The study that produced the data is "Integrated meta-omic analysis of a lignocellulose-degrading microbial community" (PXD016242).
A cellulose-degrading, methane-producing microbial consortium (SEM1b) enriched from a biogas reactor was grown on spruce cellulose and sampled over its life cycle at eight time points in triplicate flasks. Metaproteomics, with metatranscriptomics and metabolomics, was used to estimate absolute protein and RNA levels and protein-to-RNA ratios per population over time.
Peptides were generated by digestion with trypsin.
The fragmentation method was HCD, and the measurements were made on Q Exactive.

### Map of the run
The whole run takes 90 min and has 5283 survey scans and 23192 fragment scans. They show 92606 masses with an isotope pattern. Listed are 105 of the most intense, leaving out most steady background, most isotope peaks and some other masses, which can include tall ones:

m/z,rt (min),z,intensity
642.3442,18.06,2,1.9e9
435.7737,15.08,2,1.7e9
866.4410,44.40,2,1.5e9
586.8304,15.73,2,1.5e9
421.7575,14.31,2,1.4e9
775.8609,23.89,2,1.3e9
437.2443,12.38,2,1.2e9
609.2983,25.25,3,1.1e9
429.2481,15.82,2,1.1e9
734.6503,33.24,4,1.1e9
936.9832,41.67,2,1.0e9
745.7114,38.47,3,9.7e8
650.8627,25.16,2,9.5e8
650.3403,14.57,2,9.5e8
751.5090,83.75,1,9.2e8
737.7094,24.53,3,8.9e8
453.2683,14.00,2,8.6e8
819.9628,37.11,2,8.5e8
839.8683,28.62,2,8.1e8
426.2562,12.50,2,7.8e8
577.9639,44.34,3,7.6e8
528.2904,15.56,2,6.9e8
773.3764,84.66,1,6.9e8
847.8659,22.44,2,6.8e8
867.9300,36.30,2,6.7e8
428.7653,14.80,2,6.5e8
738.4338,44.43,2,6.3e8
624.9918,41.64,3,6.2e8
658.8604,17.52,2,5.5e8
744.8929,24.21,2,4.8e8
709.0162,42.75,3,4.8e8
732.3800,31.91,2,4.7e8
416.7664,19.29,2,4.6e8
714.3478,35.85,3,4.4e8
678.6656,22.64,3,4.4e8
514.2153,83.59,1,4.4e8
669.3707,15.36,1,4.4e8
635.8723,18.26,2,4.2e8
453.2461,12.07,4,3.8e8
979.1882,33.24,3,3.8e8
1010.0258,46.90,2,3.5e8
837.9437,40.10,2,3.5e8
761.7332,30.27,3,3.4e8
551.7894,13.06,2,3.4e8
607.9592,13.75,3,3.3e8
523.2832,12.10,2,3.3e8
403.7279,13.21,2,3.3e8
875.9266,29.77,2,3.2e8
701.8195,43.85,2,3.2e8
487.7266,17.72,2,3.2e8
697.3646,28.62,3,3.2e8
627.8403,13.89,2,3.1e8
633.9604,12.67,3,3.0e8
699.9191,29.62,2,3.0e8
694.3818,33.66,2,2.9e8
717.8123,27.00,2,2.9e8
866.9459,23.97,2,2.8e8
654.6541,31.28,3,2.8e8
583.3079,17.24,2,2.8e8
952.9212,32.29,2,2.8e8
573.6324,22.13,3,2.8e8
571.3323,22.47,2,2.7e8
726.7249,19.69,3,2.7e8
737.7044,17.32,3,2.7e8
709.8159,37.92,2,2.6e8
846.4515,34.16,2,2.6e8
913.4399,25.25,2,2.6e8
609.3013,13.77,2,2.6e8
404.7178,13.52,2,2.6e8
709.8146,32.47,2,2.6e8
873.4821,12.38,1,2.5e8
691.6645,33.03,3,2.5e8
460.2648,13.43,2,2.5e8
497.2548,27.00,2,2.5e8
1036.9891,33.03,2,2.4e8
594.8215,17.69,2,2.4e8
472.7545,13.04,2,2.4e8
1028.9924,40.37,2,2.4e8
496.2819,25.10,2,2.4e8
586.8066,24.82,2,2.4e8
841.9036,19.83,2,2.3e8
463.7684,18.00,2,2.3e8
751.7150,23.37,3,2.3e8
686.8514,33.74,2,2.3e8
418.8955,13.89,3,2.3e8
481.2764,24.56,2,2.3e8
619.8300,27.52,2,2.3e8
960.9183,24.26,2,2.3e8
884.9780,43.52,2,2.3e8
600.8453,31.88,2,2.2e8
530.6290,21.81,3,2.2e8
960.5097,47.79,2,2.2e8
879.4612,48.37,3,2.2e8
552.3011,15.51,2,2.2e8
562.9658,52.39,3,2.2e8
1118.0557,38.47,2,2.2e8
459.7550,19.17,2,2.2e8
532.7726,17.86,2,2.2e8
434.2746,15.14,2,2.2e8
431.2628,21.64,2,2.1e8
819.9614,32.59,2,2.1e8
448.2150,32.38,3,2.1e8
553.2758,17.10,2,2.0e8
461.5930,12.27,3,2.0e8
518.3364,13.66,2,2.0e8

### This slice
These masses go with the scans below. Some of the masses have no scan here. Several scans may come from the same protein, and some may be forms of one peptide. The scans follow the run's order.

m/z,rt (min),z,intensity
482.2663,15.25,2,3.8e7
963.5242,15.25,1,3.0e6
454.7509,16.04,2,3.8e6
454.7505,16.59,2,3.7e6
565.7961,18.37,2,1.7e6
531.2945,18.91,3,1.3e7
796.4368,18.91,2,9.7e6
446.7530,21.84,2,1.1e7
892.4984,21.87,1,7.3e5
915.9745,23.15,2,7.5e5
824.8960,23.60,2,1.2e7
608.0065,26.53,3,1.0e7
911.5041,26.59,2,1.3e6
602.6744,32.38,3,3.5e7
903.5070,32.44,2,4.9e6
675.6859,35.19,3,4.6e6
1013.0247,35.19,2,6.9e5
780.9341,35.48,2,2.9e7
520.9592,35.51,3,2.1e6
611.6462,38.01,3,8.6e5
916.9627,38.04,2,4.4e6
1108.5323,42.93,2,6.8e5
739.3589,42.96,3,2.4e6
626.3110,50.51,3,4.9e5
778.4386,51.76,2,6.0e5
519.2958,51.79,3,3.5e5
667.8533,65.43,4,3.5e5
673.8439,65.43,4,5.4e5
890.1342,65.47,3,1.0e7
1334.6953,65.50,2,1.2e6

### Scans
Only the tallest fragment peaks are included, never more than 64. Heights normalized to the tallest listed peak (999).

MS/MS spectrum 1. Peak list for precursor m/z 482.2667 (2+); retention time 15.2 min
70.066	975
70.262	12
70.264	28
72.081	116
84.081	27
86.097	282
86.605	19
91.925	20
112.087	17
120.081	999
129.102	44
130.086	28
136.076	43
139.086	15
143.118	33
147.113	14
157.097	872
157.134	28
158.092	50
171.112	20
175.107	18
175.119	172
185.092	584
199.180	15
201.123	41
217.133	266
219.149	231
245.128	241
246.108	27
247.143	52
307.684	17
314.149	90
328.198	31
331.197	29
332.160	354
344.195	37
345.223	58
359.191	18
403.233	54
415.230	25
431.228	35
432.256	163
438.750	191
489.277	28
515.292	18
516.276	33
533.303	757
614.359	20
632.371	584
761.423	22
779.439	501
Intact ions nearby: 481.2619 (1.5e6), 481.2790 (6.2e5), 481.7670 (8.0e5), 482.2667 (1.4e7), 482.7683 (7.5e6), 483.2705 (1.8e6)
Proposed peptides:
* SPFVTSGIR [0.99]
Fragment assignments:
120.081	imm F
70.066	imm P
157.097	a2
533.303	y5
185.092	b2
632.371	y6
779.439	y7
332.160	b3
86.097	imm L/I
217.133	internal-PF-28
245.128	internal-PF
219.149	internal-FV-28
438.750	y8^2+
175.119	y1
432.256	y4
72.081	imm V
314.149	b3-18
345.223	y3
403.233	a4
247.143	internal-FV
158.092	y1-17
201.123	internal-VT
344.195	internal-PFV
431.228	b4
143.118	internal-GI-28
516.276	y5-17
328.198	y3-17
246.108	internal-TSG
415.230	y4-17
761.423	y7-18
171.112	internal-GI
614.359	y6-18
515.292	y5-18
359.191	internal-TSGI
307.684	y6-18^2+
112.087	imm R-17

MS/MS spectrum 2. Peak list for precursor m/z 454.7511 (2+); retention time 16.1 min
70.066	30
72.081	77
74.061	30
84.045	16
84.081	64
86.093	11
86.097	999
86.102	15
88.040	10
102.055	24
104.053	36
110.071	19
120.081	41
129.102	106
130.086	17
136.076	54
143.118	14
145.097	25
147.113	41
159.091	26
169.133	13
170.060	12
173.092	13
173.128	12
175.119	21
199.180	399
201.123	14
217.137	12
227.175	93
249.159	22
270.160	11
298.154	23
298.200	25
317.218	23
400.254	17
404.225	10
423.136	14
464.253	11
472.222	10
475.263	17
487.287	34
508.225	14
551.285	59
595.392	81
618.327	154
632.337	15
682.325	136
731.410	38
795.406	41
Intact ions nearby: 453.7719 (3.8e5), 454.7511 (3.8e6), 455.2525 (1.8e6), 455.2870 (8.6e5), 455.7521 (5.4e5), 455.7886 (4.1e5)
Proposed peptides:
* LLMSM[+15.9949]GLK [0.99]
Fragment assignments:
86.097	imm L/I
199.180	a2
618.327	y6-64
682.325	y6
129.102	y1-18
227.175	b2
84.081	imm K-17
551.285	y5
147.113	y1
795.406	y7
731.410	y7-64
104.053	imm M
487.287	y5-64
317.218	y3
130.086	y1-17
400.254	y4-64
423.136	internal-MSM[+15.9949]G
464.253	y4

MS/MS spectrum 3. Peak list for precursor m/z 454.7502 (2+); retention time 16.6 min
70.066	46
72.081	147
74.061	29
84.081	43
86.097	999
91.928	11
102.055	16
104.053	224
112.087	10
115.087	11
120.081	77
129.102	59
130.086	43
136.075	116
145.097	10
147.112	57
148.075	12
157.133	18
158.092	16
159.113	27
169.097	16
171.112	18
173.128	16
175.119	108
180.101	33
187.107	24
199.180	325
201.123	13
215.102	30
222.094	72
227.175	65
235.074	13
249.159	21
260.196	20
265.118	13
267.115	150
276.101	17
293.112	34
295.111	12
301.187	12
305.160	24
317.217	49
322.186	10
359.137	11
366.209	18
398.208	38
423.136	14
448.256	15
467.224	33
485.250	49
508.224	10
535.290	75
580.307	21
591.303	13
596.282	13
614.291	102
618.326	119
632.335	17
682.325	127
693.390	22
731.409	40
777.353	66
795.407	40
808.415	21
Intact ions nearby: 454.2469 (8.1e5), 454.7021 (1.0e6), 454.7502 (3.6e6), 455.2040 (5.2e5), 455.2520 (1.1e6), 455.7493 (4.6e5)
The same precursor as scan 2. A modification may sit on another residue here, which would move the fragments between the two sites. Shared peaks include that scan's b2, y1, y3, y6 and y7.
Proposed peptides:
* LLM[+15.9949]SMGLK [0.99]
Fragment assignments:
86.097	imm L/I
199.180	a2
104.053	imm M
682.325	y6
618.326	y6-64
535.290	y5
227.175	b2
129.102	y1-18
147.112	y1
317.217	y3
130.086	y1-17
84.081	imm K-17
795.407	y7
731.409	y7-64
398.208	y7^2+
260.196	y2
366.209	y7-64^2+
171.112	internal-GL
276.101	internal-SMG
448.256	y4
423.136	internal-M[+15.9949]SMG
235.074	internal-M[+15.9949]S

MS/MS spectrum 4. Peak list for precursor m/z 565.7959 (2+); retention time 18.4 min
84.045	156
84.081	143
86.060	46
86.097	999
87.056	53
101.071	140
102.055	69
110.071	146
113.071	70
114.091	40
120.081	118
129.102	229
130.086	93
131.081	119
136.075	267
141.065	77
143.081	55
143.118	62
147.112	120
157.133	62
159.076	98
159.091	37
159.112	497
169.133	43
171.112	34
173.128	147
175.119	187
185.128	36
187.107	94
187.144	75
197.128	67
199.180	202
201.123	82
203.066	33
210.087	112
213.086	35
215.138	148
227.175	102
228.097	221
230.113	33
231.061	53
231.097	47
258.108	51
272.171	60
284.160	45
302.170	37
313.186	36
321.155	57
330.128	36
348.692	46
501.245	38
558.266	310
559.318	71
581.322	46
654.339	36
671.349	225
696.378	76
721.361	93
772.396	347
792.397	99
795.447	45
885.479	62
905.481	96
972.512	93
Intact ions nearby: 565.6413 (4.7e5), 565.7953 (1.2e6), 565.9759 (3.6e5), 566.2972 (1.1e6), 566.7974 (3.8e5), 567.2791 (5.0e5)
Proposed peptides:
* GTSLTLGYYR [0.99]
Fragment assignments:
86.097	imm L/I
772.396	y6
558.266	y4
136.075	imm Y
671.349	y5
228.097	b3-18
175.119	y1
215.138	internal-LT
173.128	internal-SL-28
131.081	a2
159.076	b2
972.512	y8
201.123	internal-SL
141.065	b2-18
187.144	internal-LT-28
197.128	internal-LT-18
885.479	y7
143.118	internal-LG-28
321.155	y2-17
284.160	internal-TSL-18
501.245	y3
302.170	internal-TSL
171.112	internal-LG

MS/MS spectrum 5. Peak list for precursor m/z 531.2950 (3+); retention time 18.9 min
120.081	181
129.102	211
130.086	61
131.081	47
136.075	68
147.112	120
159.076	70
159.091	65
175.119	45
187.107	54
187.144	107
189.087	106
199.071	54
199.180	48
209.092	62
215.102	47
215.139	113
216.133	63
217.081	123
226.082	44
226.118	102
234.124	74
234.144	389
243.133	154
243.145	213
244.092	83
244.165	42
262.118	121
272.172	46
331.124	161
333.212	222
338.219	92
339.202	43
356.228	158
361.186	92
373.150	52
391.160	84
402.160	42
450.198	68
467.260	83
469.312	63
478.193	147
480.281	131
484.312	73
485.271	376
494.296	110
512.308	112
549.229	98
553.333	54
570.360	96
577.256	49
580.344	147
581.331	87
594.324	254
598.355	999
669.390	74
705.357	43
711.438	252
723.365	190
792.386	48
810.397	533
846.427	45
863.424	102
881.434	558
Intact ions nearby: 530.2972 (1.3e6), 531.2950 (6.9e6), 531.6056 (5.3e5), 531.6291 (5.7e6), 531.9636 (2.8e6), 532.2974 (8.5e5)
Proposed peptides:
* NKIELIASENFVSK [0.99]
Fragment assignments:
598.355	b5
881.434	y8
810.397	y7
234.144	y2
485.271	b4
594.324	y5
711.438	b6
333.212	y3
243.145	b2
129.102	y1-18
723.365	y6
120.081	imm F
331.124	internal-SEN
356.228	b3
243.133	internal-IE
478.193	internal-SENF
580.344	b5-18
480.281	y4
217.081	internal-SE
262.118	internal-NF
147.112	y1
215.139	internal-IE-28
189.087	internal-SE-28
863.424	y8-18
226.118	b2-17
570.360	a5
361.186	internal-NFV
338.219	b3-18
581.331	b5-17
391.160	internal-ENF
244.092	internal-EN
467.260	b4-18
234.124	internal-NF-28
484.312	internal-KIEL
159.076	internal-AS
216.133	y2-18
130.086	y1-17
187.107	internal-VS
199.071	internal-SE-18
373.150	internal-ENF-18
792.386	y7-18
131.081	internal-AS-28
226.082	internal-EN-18
705.357	y6-18
339.202	b3-17
402.160	internal-ASEN

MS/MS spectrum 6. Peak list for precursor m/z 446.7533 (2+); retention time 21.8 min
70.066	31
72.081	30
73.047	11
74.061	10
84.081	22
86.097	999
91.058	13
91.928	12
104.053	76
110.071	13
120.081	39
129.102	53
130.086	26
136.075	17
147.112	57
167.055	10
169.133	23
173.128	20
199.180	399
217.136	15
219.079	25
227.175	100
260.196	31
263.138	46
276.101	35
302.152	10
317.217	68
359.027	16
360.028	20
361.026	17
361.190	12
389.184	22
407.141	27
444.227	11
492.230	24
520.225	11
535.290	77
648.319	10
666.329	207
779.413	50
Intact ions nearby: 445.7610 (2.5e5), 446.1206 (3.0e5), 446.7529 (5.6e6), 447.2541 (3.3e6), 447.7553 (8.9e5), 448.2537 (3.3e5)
Against scan 3, this peptide measures about 15.99 Da lighter. Shared peaks include scan 3's b2, y1, y2, y3 and y5. Moved by the same mass: that scan's y6 to 666.329, y7 to 779.413.
Proposed peptides:
* LLMSMGLK [0.99]
Fragment assignments:
86.097	imm L/I
199.180	a2
666.329	y6
227.175	b2
535.290	y5
104.053	imm M
317.217	y3
147.112	y1
129.102	y1-18
779.413	y7
276.101	internal-SMG
260.196	y2
407.141	internal-MSMG
130.086	y1-17
219.079	internal-MS
84.081	imm K-17
389.184	internal-SMGL
648.319	y6-18
302.152	internal-MGL

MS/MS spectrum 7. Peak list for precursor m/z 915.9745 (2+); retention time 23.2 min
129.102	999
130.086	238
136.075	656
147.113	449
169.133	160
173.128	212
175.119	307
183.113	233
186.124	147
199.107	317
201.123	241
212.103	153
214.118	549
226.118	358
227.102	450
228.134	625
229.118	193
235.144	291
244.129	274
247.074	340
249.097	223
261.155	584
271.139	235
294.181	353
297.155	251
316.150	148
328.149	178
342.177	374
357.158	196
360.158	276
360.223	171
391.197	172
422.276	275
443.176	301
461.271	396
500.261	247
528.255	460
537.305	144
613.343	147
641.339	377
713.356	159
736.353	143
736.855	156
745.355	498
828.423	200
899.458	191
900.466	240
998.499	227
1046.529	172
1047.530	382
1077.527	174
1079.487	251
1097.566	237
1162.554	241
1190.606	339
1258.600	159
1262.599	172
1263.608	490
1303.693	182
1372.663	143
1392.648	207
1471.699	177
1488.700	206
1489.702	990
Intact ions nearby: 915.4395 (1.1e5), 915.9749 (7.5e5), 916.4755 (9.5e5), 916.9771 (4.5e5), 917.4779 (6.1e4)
Proposed peptides:
* YVQHILDEVC[+57.0215]ITVNK [0.99]
Fragment assignments:
129.102	y1-18
136.075	imm Y
261.155	y2
528.255	b4
147.113	y1
461.271	y4
641.339	b5
1190.606	y10
235.144	a2
244.129	y2-17
500.261	a4
130.086	y1-17
1097.566	b9
998.499	b8
1303.693	y11
1077.527	y9
391.197	b3
360.223	y3
613.343	a5

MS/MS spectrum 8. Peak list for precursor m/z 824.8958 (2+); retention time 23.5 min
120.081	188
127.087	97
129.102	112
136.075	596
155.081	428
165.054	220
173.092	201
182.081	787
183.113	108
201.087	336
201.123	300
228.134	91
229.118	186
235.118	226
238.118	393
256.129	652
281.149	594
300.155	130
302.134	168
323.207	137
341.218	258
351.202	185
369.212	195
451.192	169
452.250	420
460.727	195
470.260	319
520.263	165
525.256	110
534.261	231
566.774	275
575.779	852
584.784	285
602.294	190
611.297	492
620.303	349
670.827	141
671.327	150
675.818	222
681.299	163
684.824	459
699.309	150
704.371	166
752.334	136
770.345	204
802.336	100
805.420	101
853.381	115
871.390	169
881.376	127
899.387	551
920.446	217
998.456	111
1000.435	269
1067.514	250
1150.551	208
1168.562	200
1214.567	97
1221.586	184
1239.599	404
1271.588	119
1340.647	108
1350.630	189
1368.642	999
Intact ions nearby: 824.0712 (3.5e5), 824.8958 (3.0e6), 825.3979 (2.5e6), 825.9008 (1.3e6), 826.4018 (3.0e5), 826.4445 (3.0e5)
Proposed peptides: none found

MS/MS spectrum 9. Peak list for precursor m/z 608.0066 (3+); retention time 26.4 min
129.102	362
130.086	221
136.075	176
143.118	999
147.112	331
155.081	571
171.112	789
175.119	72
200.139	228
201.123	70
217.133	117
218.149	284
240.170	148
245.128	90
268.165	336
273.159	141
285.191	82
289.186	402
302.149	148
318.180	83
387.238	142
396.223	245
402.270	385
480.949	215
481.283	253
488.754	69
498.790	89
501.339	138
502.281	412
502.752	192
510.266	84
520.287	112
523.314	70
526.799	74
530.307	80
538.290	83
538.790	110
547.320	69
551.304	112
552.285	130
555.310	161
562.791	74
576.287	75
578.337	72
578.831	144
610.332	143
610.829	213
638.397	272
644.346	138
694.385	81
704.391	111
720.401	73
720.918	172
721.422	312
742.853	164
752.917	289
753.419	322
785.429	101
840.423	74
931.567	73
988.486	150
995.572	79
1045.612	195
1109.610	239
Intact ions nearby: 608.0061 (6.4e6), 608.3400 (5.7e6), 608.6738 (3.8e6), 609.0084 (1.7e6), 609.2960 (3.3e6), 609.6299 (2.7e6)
Proposed peptides:
* AVFPGIQGGPLM[+15.9949]HVIAAK [0.99]
Fragment assignments:
143.118	a2
171.112	b2
155.081	internal-PG
502.281	y15^3+
289.186	y3
402.270	y4
129.102	y1-18
268.165	internal-PGI
147.112	y1
753.419	y15^2+ isotope
752.917	y15^2+
218.149	y2
638.397	y6
396.223	internal-PGIQ
1109.610	y11
200.139	y2-18
130.086	y1-17
610.829	y12-17^2+
1045.612	y11-64
720.918	y15-64^2+
555.310	y11^2+
302.149	internal-FPG
501.339	y5
217.133	internal-FP-28
551.304	y16^3+
704.391	y14^2+
785.429	y7
245.128	internal-FP
510.266	internal-PGIQGG
318.180	b3
995.572	y9
526.799	y10^2+
931.567	y9-64
201.123	y2-17

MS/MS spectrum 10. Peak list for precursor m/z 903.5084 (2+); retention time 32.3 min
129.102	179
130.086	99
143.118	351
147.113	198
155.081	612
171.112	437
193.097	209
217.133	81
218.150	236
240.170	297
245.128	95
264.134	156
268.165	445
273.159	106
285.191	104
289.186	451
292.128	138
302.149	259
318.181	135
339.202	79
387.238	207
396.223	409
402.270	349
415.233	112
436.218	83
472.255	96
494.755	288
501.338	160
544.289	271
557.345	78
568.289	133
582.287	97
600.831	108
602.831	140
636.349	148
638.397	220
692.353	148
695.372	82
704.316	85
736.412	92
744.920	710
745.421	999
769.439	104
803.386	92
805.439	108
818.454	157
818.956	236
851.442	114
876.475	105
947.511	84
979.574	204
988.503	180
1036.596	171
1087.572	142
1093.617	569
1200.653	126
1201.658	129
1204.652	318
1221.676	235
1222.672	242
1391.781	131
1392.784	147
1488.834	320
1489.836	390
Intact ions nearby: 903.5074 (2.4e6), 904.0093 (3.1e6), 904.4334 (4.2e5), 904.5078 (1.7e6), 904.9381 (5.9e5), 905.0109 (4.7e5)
Against scan 9, this peptide measures about 16.00 Da lighter. Shared peaks include that scan's b2, b3, y1, y2, y3, y4, y5 and y6. Moved by the same mass, divided by the ion's charge: scan 9's y7 to 769.439, y9 to 979.574, y11 to 1093.617, y15^2+ to 744.920.
Proposed peptides:
* AVFPGIQGGPLMHVIAAK [0.99]
Fragment assignments:
745.421	y15^2+ isotope
744.920	y15^2+
155.081	internal-PG
1093.617	y11
289.186	y3
268.165	internal-PGI
171.112	b2
396.223	internal-PGIQ
1489.836	y15 isotope
143.118	a2
402.270	y4
1488.834	y15
1204.652	y12-17
302.149	internal-FPG
1222.672	y12 isotope
218.150	y2
818.956	y16^2+ isotope
1221.676	y12
638.397	y6
387.238	a4
979.574	y9
147.113	y1
129.102	y1-18
1036.596	y10
501.338	y5
818.454	y16^2+
1392.784	y14 isotope
602.831	y12-17^2+
318.181	b3
1391.781	y14
415.233	b4
769.439	y7
130.086	y1-17
472.255	b5
245.128	internal-FP
736.412	y15-17^2+
217.133	internal-FP-28

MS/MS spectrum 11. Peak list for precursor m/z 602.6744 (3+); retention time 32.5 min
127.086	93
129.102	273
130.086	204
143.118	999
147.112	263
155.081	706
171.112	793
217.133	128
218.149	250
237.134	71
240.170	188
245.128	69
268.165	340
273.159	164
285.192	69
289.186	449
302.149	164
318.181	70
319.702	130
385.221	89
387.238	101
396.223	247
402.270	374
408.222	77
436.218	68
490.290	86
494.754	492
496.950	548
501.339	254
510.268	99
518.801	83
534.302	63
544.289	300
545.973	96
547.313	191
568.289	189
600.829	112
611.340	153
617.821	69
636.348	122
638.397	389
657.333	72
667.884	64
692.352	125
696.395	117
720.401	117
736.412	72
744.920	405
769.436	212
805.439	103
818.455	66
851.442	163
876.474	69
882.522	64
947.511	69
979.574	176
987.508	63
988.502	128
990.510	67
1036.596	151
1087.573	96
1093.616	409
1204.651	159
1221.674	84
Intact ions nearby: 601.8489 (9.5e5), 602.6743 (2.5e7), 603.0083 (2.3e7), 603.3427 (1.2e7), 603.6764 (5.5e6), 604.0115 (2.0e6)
Same neutral mass as scan 10, in a different charge state and at about the same time. Recurring here: scan 10's y6, y7, y9, y10, y11, y12, y15^2+ and y16^2+.
Proposed peptides:
* AVFPGIQGGPLMHVIAAK [0.99]
Fragment assignments:
143.118	a2
171.112	b2
155.081	internal-PG
496.950	y15^3+
289.186	y3
1093.616	y11
744.920	y15^2+
638.397	y6
402.270	y4
268.165	internal-PGI
129.102	y1-18
147.112	y1
501.339	y5
218.149	y2
396.223	internal-PGIQ
769.436	y7
130.086	y1-17
547.313	y11^2+
979.574	y9
302.149	internal-FPG
1204.651	y12-17
611.340	y12^2+
1036.596	y10
319.702	y6^2+
217.133	internal-FP-28
696.395	y14^2+
510.268	internal-PGIQGG
545.973	y16^3+
127.086	internal-PG-28
385.221	y7^2+
490.290	y9^2+
1221.674	y12
518.801	y10^2+
736.412	y15-17^2+
237.134	internal-HV
318.181	b3
245.128	internal-FP
818.455	y16^2+
882.522	y8
667.884	y13^2+

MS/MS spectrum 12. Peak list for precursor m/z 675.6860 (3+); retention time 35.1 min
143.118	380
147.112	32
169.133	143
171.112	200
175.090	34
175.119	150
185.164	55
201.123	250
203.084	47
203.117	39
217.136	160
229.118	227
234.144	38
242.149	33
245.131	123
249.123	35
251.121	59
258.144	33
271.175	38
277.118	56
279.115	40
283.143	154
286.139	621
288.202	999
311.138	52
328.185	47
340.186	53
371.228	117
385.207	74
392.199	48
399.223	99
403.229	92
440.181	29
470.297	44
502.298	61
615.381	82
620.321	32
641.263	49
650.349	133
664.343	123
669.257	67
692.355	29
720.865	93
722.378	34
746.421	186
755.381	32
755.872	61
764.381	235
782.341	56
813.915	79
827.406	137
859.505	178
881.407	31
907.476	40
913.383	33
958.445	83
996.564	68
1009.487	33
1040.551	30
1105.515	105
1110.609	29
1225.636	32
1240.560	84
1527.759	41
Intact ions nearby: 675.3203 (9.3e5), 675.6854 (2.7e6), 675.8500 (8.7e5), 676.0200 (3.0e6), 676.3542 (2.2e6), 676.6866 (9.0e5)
Proposed peptides:
* GIDLVSGGTDNHLMLVDLR [0.99]
Fragment assignments:
288.202	y2
286.139	b3
143.118	a2
201.123	internal-ID-28
764.381	y14^2+
229.118	internal-ID
171.112	b2
746.421	y6
859.505	y7
217.136	internal-LM-28
175.119	y1
245.131	internal-LM
371.228	a4
399.223	b4
720.865	y13^2+
403.229	y3
615.381	y5
813.915	y15^2+
996.564	y8
502.298	y4
755.872	y14-17^2+
328.185	internal-DLV
1527.759	y14
271.175	y2-17
258.144	a3
1225.636	y10
755.381	y14-18^2+
1110.609	y9
692.355	y12^2+

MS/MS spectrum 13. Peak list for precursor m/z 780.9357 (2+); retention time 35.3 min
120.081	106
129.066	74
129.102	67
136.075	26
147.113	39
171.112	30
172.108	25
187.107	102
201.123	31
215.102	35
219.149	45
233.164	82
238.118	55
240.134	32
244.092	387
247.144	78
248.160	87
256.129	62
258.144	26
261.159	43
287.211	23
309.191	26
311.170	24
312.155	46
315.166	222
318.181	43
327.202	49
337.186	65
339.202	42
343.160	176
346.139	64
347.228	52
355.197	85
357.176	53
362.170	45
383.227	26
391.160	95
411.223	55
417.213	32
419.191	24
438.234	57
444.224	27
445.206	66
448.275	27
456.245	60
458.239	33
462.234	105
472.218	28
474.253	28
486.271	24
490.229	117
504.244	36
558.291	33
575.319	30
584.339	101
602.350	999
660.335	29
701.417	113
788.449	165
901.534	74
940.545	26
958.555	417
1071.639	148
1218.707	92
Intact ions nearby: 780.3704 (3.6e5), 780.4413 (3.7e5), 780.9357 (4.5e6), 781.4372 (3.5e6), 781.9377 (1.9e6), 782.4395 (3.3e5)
Proposed peptides:
* GADVFIGLSVPGTVTK [0.99]
Fragment assignments:
602.350	y6
958.555	y10
244.092	b3
315.166	a4
343.160	b4
788.449	y8
1071.639	y11
490.229	b5
701.417	y7
120.081	imm F
462.234	a5
187.107	internal-SV
584.339	y6-18
1218.707	y12
248.160	y2
355.197	internal-VPGT
233.164	internal-FI-28
247.144	internal-VF
129.066	b2
901.534	y9
129.102	y1-18
256.129	internal-PGT
456.245	internal-PGTVT
238.118	internal-PGT-18
347.228	y3
219.149	internal-VF-28
362.170	internal-DVF
318.181	internal-FIG
261.159	internal-FI
147.113	y1
215.102	internal-DV
240.134	internal-GLS-18
201.123	internal-LS
171.112	internal-IG
660.335	b7
472.218	b5-18
448.275	y4
940.545	y10-18
258.144	internal-GLS

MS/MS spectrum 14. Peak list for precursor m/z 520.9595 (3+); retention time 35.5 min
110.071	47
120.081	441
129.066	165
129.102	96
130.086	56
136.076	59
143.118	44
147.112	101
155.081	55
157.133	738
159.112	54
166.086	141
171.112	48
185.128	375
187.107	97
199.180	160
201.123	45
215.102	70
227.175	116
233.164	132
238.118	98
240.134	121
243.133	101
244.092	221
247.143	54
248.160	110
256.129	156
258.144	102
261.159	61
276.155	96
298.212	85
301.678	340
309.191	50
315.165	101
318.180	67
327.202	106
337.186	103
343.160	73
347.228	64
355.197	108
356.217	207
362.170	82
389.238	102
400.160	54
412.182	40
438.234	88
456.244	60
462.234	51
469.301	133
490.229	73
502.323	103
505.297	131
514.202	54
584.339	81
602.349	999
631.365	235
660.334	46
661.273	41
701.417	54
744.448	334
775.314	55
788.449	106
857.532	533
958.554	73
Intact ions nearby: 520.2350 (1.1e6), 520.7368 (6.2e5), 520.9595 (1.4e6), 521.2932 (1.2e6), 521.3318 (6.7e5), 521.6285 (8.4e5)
Same neutral mass as scan 13, in a different charge state and at about the same time. The peaks in common include scan 13's b7, y1, y2, y3, y6, y7, y8 and y10.
Proposed peptides:
* GADVFIGLSVPGTVTK [0.99]
Fragment assignments:
602.349	y6
120.081	imm F
301.678	y6^2+
244.092	b3
129.066	b2
256.129	internal-PGT
505.297	y5
240.134	internal-GLS-18
248.160	y2
355.197	internal-VPGT
788.449	y8
258.144	internal-GLS
315.165	a4
147.112	y1
238.118	internal-PGT-18
129.102	y1-18
362.170	internal-DVF
584.339	y6-18
490.229	b5
958.554	y10
343.160	b4
318.180	internal-FIG
347.228	y3
456.244	internal-PGTVT
130.086	y1-17
701.417	y7
462.234	a5
660.334	b7
Apparently also in the isolation window: AILLELIEK, charge 2, m/z 521.33; its peaks: b2 185.128, y2 276.155, b3 298.212, y3 389.238, y4 502.323, y5 631.365, y6 744.448, y7 857.532

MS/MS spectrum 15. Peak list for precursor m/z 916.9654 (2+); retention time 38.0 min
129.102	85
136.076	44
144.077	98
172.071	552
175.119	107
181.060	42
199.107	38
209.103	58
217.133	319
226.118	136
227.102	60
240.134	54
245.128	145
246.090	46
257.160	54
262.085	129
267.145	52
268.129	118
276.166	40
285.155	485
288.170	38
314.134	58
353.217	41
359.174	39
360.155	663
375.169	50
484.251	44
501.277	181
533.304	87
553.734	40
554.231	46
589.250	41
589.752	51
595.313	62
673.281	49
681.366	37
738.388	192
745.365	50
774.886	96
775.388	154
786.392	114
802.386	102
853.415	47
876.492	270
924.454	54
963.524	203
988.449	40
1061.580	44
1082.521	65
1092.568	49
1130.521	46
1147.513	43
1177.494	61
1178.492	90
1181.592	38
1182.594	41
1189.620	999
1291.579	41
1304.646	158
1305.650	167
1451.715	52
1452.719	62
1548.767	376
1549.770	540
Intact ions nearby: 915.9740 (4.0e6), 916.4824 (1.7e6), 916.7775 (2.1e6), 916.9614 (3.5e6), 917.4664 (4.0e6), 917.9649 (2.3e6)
Proposed peptides:
* NGIPFDPESPFVTSGIR [0.99]
Fragment assignments:
1189.620	y11
360.155	internal-PFD
172.071	b2
1549.770	y14 isotope
285.155	b3
1548.767	y14
217.133	internal-PF-28
876.492	y8
963.524	y9
1305.650	y12 isotope
1304.646	y12
775.388	y14^2+ isotope
245.128	internal-PF
268.129	b3-17
175.119	y1
144.077	a2
774.886	y14^2+
533.304	y5
1452.719	y13 isotope
595.313	y11^2+
227.102	internal-PE
314.134	internal-PES
257.160	a3
267.145	b3-18
1451.715	y13
1092.568	y10
673.281	internal-PFDPES
199.107	internal-PE-28

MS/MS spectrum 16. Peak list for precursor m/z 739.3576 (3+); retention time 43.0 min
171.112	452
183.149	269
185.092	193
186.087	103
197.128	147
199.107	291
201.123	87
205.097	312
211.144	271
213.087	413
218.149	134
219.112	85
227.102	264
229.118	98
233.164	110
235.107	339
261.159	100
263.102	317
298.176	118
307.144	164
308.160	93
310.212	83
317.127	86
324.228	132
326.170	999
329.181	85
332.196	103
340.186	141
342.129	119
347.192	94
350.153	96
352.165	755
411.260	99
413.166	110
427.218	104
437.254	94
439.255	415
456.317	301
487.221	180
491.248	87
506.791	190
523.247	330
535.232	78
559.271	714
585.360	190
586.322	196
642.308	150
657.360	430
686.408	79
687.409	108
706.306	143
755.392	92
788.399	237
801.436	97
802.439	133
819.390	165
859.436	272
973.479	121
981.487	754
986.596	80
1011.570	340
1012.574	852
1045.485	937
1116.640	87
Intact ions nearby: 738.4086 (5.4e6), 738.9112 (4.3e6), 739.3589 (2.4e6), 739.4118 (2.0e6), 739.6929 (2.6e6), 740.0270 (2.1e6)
Proposed peptides:
* DPIIFAMANPTPEIM[+15.9949]PDEAK [0.99]
Fragment assignments:
326.170	b3
1045.485	y9
981.487	y9-64
559.271	y5
171.112	internal-PT-28
657.360	b6
439.255	b4
213.087	b2
523.247	y9^2+
199.107	internal-PT
859.436	b8
211.144	internal-PI
183.149	internal-PI-28
227.102	internal-PE
788.399	b7
586.322	b5
185.092	a2
487.221	internal-PEIM[+15.9949]
819.390	y7
642.308	y6-64
706.306	y6
340.186	internal-PEI
218.149	y2
324.228	internal-PII
973.479	b9
342.129	internal-PDE
298.176	a3
413.166	internal-PDEA
233.164	internal-IF-28
332.196	internal-IFA
186.087	internal-AN
261.159	internal-IF
411.260	a4
350.153	internal-FAM
347.192	y3
308.160	b3-18
755.392	y7-64
201.123	y2-17
491.248	y9-64^2+
317.127	internal-MAN
219.112	internal-FA
329.181	y3-18

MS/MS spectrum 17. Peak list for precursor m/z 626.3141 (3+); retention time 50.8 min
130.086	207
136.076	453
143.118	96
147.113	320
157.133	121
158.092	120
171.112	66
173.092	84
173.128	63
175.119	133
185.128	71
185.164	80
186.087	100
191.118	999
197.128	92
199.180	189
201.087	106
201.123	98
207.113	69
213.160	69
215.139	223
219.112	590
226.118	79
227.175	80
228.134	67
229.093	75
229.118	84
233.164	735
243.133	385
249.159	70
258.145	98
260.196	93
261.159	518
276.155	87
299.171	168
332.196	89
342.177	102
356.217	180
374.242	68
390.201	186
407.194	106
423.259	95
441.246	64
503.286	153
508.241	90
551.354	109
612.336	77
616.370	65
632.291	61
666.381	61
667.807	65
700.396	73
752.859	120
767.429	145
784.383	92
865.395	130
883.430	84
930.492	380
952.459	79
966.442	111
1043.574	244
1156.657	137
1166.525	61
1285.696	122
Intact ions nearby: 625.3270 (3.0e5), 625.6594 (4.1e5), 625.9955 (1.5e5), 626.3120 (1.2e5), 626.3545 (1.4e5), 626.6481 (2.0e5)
Proposed peptides:
* NALIEAVAETSEELMEK [0.99]
Fragment assignments:
147.113	y1
130.086	y1-17
299.171	b3
865.395	y7
158.092	a2
966.442	y8
407.194	y3
186.087	b2
258.145	y2-18
276.155	y2
612.336	b6
632.291	y5-17
1166.525	y10

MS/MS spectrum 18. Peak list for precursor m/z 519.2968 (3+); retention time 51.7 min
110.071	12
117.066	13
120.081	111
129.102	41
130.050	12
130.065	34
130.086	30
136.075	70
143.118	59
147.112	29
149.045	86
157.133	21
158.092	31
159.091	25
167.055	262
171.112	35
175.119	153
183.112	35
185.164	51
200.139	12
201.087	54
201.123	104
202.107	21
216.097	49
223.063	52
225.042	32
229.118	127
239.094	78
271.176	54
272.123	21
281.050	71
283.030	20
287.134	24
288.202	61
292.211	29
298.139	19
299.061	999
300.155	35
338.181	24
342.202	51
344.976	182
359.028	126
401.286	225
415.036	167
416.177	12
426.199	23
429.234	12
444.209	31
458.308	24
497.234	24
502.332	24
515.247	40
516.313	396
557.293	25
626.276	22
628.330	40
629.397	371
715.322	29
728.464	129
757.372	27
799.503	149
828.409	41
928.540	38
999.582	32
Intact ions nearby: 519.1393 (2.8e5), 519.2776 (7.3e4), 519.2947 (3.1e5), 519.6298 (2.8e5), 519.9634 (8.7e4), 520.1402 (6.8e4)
Proposed peptides:
* IDLSQAEAVIDIIR [0.99]
Fragment assignments:
516.313	y4
629.397	y5
401.286	y3
175.119	y1
799.503	y7
728.464	y6
229.118	b2
201.123	a2
288.202	y2
271.176	y2-17
342.202	b3
828.409	b8
628.330	b6
928.540	y8
300.155	internal-EAV
999.582	y9
158.092	y1-17
444.209	internal-DLSQ
757.372	b7
557.293	b5
287.134	internal-SQA
272.123	internal-AEA
429.234	b4
416.177	internal-SQAE

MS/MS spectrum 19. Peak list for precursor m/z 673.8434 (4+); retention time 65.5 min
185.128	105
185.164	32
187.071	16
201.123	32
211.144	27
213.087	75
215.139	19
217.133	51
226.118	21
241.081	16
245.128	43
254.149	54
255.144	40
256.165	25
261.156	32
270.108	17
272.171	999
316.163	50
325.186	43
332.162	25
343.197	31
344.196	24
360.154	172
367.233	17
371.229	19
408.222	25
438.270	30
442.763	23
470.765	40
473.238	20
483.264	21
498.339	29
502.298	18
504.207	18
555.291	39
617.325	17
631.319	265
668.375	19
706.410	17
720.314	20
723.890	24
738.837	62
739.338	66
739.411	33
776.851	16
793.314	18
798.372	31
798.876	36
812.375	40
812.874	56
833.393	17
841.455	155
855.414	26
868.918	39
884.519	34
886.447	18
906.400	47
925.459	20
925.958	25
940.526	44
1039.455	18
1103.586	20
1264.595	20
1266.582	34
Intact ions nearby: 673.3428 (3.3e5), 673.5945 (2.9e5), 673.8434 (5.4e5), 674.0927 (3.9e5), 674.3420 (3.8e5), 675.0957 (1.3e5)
Proposed peptides:
* AIASLVSDEELNPDFILPLPFDPR + an aluminium ion in place of three protons (+23.958 Da) (site open) [0.40]
Fragment assignments:
272.171	y2
631.319	y5
360.154	internal-PDF
841.455	y7
185.128	b2
213.087	internal-PD
217.133	internal-PF-28
316.163	y5^2+
325.186	b4-18
245.128	internal-PF
255.144	y2-17
1266.582	b12
201.123	internal-SL
343.197	b4
438.270	b5-18
211.144	internal-LP
256.165	b3
473.238	internal-PDFI
371.229	internal-ASLV
886.447	b9
1039.455	b10

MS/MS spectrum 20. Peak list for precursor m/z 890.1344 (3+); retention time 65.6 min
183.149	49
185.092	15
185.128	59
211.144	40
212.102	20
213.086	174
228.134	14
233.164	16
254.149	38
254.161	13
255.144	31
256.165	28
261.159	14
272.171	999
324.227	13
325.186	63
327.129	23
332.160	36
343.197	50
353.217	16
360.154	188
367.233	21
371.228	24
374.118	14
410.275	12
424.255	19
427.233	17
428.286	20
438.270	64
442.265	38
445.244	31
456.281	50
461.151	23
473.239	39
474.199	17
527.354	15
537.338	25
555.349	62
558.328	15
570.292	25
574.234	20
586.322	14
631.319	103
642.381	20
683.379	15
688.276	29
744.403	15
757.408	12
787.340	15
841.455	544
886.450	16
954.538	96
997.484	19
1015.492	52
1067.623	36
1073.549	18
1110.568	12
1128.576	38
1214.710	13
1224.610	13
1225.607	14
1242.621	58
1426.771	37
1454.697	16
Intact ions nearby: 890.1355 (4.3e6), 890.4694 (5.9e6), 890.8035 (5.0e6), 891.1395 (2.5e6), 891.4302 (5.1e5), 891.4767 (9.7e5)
Proposed peptides:
* AIASLVSDEELNPDFILPLPFDPR [0.99]
Fragment assignments:
272.171	y2
841.455	y7
360.154	internal-PDF
213.086	internal-PD
631.319	y5
954.538	y8
438.270	b5-18
325.186	b4-18
555.349	b6
185.128	b2
1242.621	b12
1015.492	b10
343.197	b4
456.281	b5
183.149	internal-LP-28
211.144	internal-LP
473.239	internal-PDFI
1128.576	b11
1426.771	y12
1067.623	y9
255.144	y2-17
256.165	b3
570.292	internal-PLPFD
537.338	b6-18
371.228	internal-ASLV
327.129	internal-NPD
461.151	internal-SDEE
212.102	internal-NP
642.381	b7
428.286	a5
997.484	b10-18
474.199	internal-NPDF
233.164	internal-FI-28
886.450	b9
1454.697	b14
185.092	internal-PD-28
744.403	y6
527.354	a6
683.379	internal-PDFILP
1225.607	b12-18 isotope
228.134	internal-LN
374.118	internal-DEE
586.322	internal-PDFIL
261.159	internal-FI
1224.610	b12-18
254.161	y2-18
324.227	internal-ILP
1110.568	b11-18
757.408	b8

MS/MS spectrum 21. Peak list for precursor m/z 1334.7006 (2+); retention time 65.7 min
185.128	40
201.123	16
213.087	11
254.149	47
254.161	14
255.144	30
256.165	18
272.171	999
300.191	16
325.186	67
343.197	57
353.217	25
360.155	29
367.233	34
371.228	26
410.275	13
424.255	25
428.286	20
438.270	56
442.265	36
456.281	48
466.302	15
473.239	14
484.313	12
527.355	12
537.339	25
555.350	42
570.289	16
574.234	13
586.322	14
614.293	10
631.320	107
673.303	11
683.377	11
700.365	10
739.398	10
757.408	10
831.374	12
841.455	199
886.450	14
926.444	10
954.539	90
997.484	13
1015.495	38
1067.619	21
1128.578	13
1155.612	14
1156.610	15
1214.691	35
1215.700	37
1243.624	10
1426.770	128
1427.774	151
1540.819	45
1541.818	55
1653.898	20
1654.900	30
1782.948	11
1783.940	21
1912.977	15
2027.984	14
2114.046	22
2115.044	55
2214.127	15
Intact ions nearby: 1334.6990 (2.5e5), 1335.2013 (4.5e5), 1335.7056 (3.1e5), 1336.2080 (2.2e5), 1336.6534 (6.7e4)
Same neutral mass as scan 20, at another charge and at about the same time. Recurring here: scan 20's b10, b11, y2, y5, y7, y8, y9 and y12.
Proposed peptides:
* AIASLVSDEELNPDFILPLPFDPR [0.99]
Fragment assignments:
272.171	y2
841.455	y7
1427.774	y12 isotope
1426.770	y12
631.320	y5
954.539	y8
325.186	b4-18
343.197	b4
438.270	b5-18
1541.818	y13 isotope
2115.044	y18 isotope
456.281	b5
1540.819	y13
555.350	b6
185.128	b2
1015.495	b10
1215.700	y10 isotope
1214.691	y10
1654.900	y14 isotope
255.144	y2-17
360.155	internal-PDF
371.228	internal-ASLV
537.339	b6-18
2114.046	y18
1067.619	y9
1783.940	y15 isotope
1653.898	y14
428.286	a5
256.165	b3
570.289	internal-PLPFD
300.191	internal-SLV
201.123	internal-SL
586.322	internal-PDFIL
886.450	b9
473.239	internal-PDFI
254.161	y2-18
997.484	b10-18
1128.578	b11
527.355	a6
1782.948	y15
683.377	internal-PDFILP
213.087	internal-PD
739.398	b8-18
757.408	b8
614.293	y5-17

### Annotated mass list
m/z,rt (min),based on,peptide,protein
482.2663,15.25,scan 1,SPFVTSGIR,glyA
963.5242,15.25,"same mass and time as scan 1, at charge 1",SPFVTSGIR,glyA
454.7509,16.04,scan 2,LLMSM[+15.9949]GLK,Malic protein NAD-binding protein (A3DCA3)
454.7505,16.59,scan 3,LLM[+15.9949]SMGLK,Malic protein NAD-binding protein (A3DCA3)
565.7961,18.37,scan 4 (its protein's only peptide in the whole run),GTSLTLGYYR,tycA (rests on one peptide)
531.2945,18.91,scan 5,NKIELIASENFVSK,glyA
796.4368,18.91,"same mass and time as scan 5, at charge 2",NKIELIASENFVSK,glyA
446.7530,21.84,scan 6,LLMSMGLK,Malic protein NAD-binding protein (A3DCA3)
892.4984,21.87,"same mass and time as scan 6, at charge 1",LLMSMGLK,Malic protein NAD-binding protein (A3DCA3)
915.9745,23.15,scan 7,YVQHILDEVC[+57.0215]ITVNK,glyA
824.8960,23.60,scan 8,unknown,-
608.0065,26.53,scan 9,AVFPGIQGGPLM[+15.9949]HVIAAK,glyA
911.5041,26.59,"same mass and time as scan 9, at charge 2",AVFPGIQGGPLM[+15.9949]HVIAAK,glyA
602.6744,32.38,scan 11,AVFPGIQGGPLMHVIAAK,glyA
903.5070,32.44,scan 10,AVFPGIQGGPLMHVIAAK,glyA
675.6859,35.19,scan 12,GIDLVSGGTDNHLMLVDLR,glyA
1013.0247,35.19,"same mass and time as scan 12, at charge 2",GIDLVSGGTDNHLMLVDLR,glyA
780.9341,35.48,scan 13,GADVFIGLSVPGTVTK,Malic protein NAD-binding protein (A3DCA3)
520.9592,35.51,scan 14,GADVFIGLSVPGTVTK,Malic protein NAD-binding protein (A3DCA3)
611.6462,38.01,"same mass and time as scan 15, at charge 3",NGIPFDPESPFVTSGIR,glyA
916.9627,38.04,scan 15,NGIPFDPESPFVTSGIR,glyA
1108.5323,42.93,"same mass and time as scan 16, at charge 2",DPIIFAMANPTPEIM[+15.9949]PDEAK,Malic protein NAD-binding protein (A3DCA3)
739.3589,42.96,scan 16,DPIIFAMANPTPEIM[+15.9949]PDEAK,Malic protein NAD-binding protein (A3DCA3)
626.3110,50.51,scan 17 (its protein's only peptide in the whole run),NALIEAVAETSEELMEK,Elongation factor G (A3DGD6) (rests on one peptide)
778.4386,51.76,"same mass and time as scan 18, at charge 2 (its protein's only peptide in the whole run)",IDLSQAEAVIDIIR,mnmE (rests on one peptide)
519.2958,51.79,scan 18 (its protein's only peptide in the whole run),IDLSQAEAVIDIIR,mnmE (rests on one peptide)
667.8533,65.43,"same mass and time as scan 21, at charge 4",AIASLVSDEELNPDFILPLPFDPR,Malic protein NAD-binding protein (A3DCA3)
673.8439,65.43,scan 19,"AIASLVSDEELNPDFILPLPFDPR, carrying an aluminium ion in place of three protons (+23.958 Da) at an undetermined site (only a guess)","Malic protein NAD-binding protein (A3DCA3), if the peptide is right"
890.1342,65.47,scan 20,AIASLVSDEELNPDFILPLPFDPR,Malic protein NAD-binding protein (A3DCA3)
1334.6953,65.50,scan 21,AIASLVSDEELNPDFILPLPFDPR,Malic protein NAD-binding protein (A3DCA3)

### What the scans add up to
- Scans 1, 5, 7, 9, 10, 11, 12 and 15: 6 peptides of Serine hydroxymethyltransferase (glyA, A3DEB1, Acetivibrio thermocellus). These scans cover residues 27-40, 252-269, 303-321 and 329-360 of its 412 residues.
- Scans 2, 3, 6, 13, 14, 16, 20 and 21: 4 peptides of Malic protein NAD-binding protein (Cthe_0344, A3DCA3, Acetivibrio thermocellus). These scans cover residues 202-209, 253-268, 277-296 and 346-369 of its 390 residues. Scan 19 may belong here too.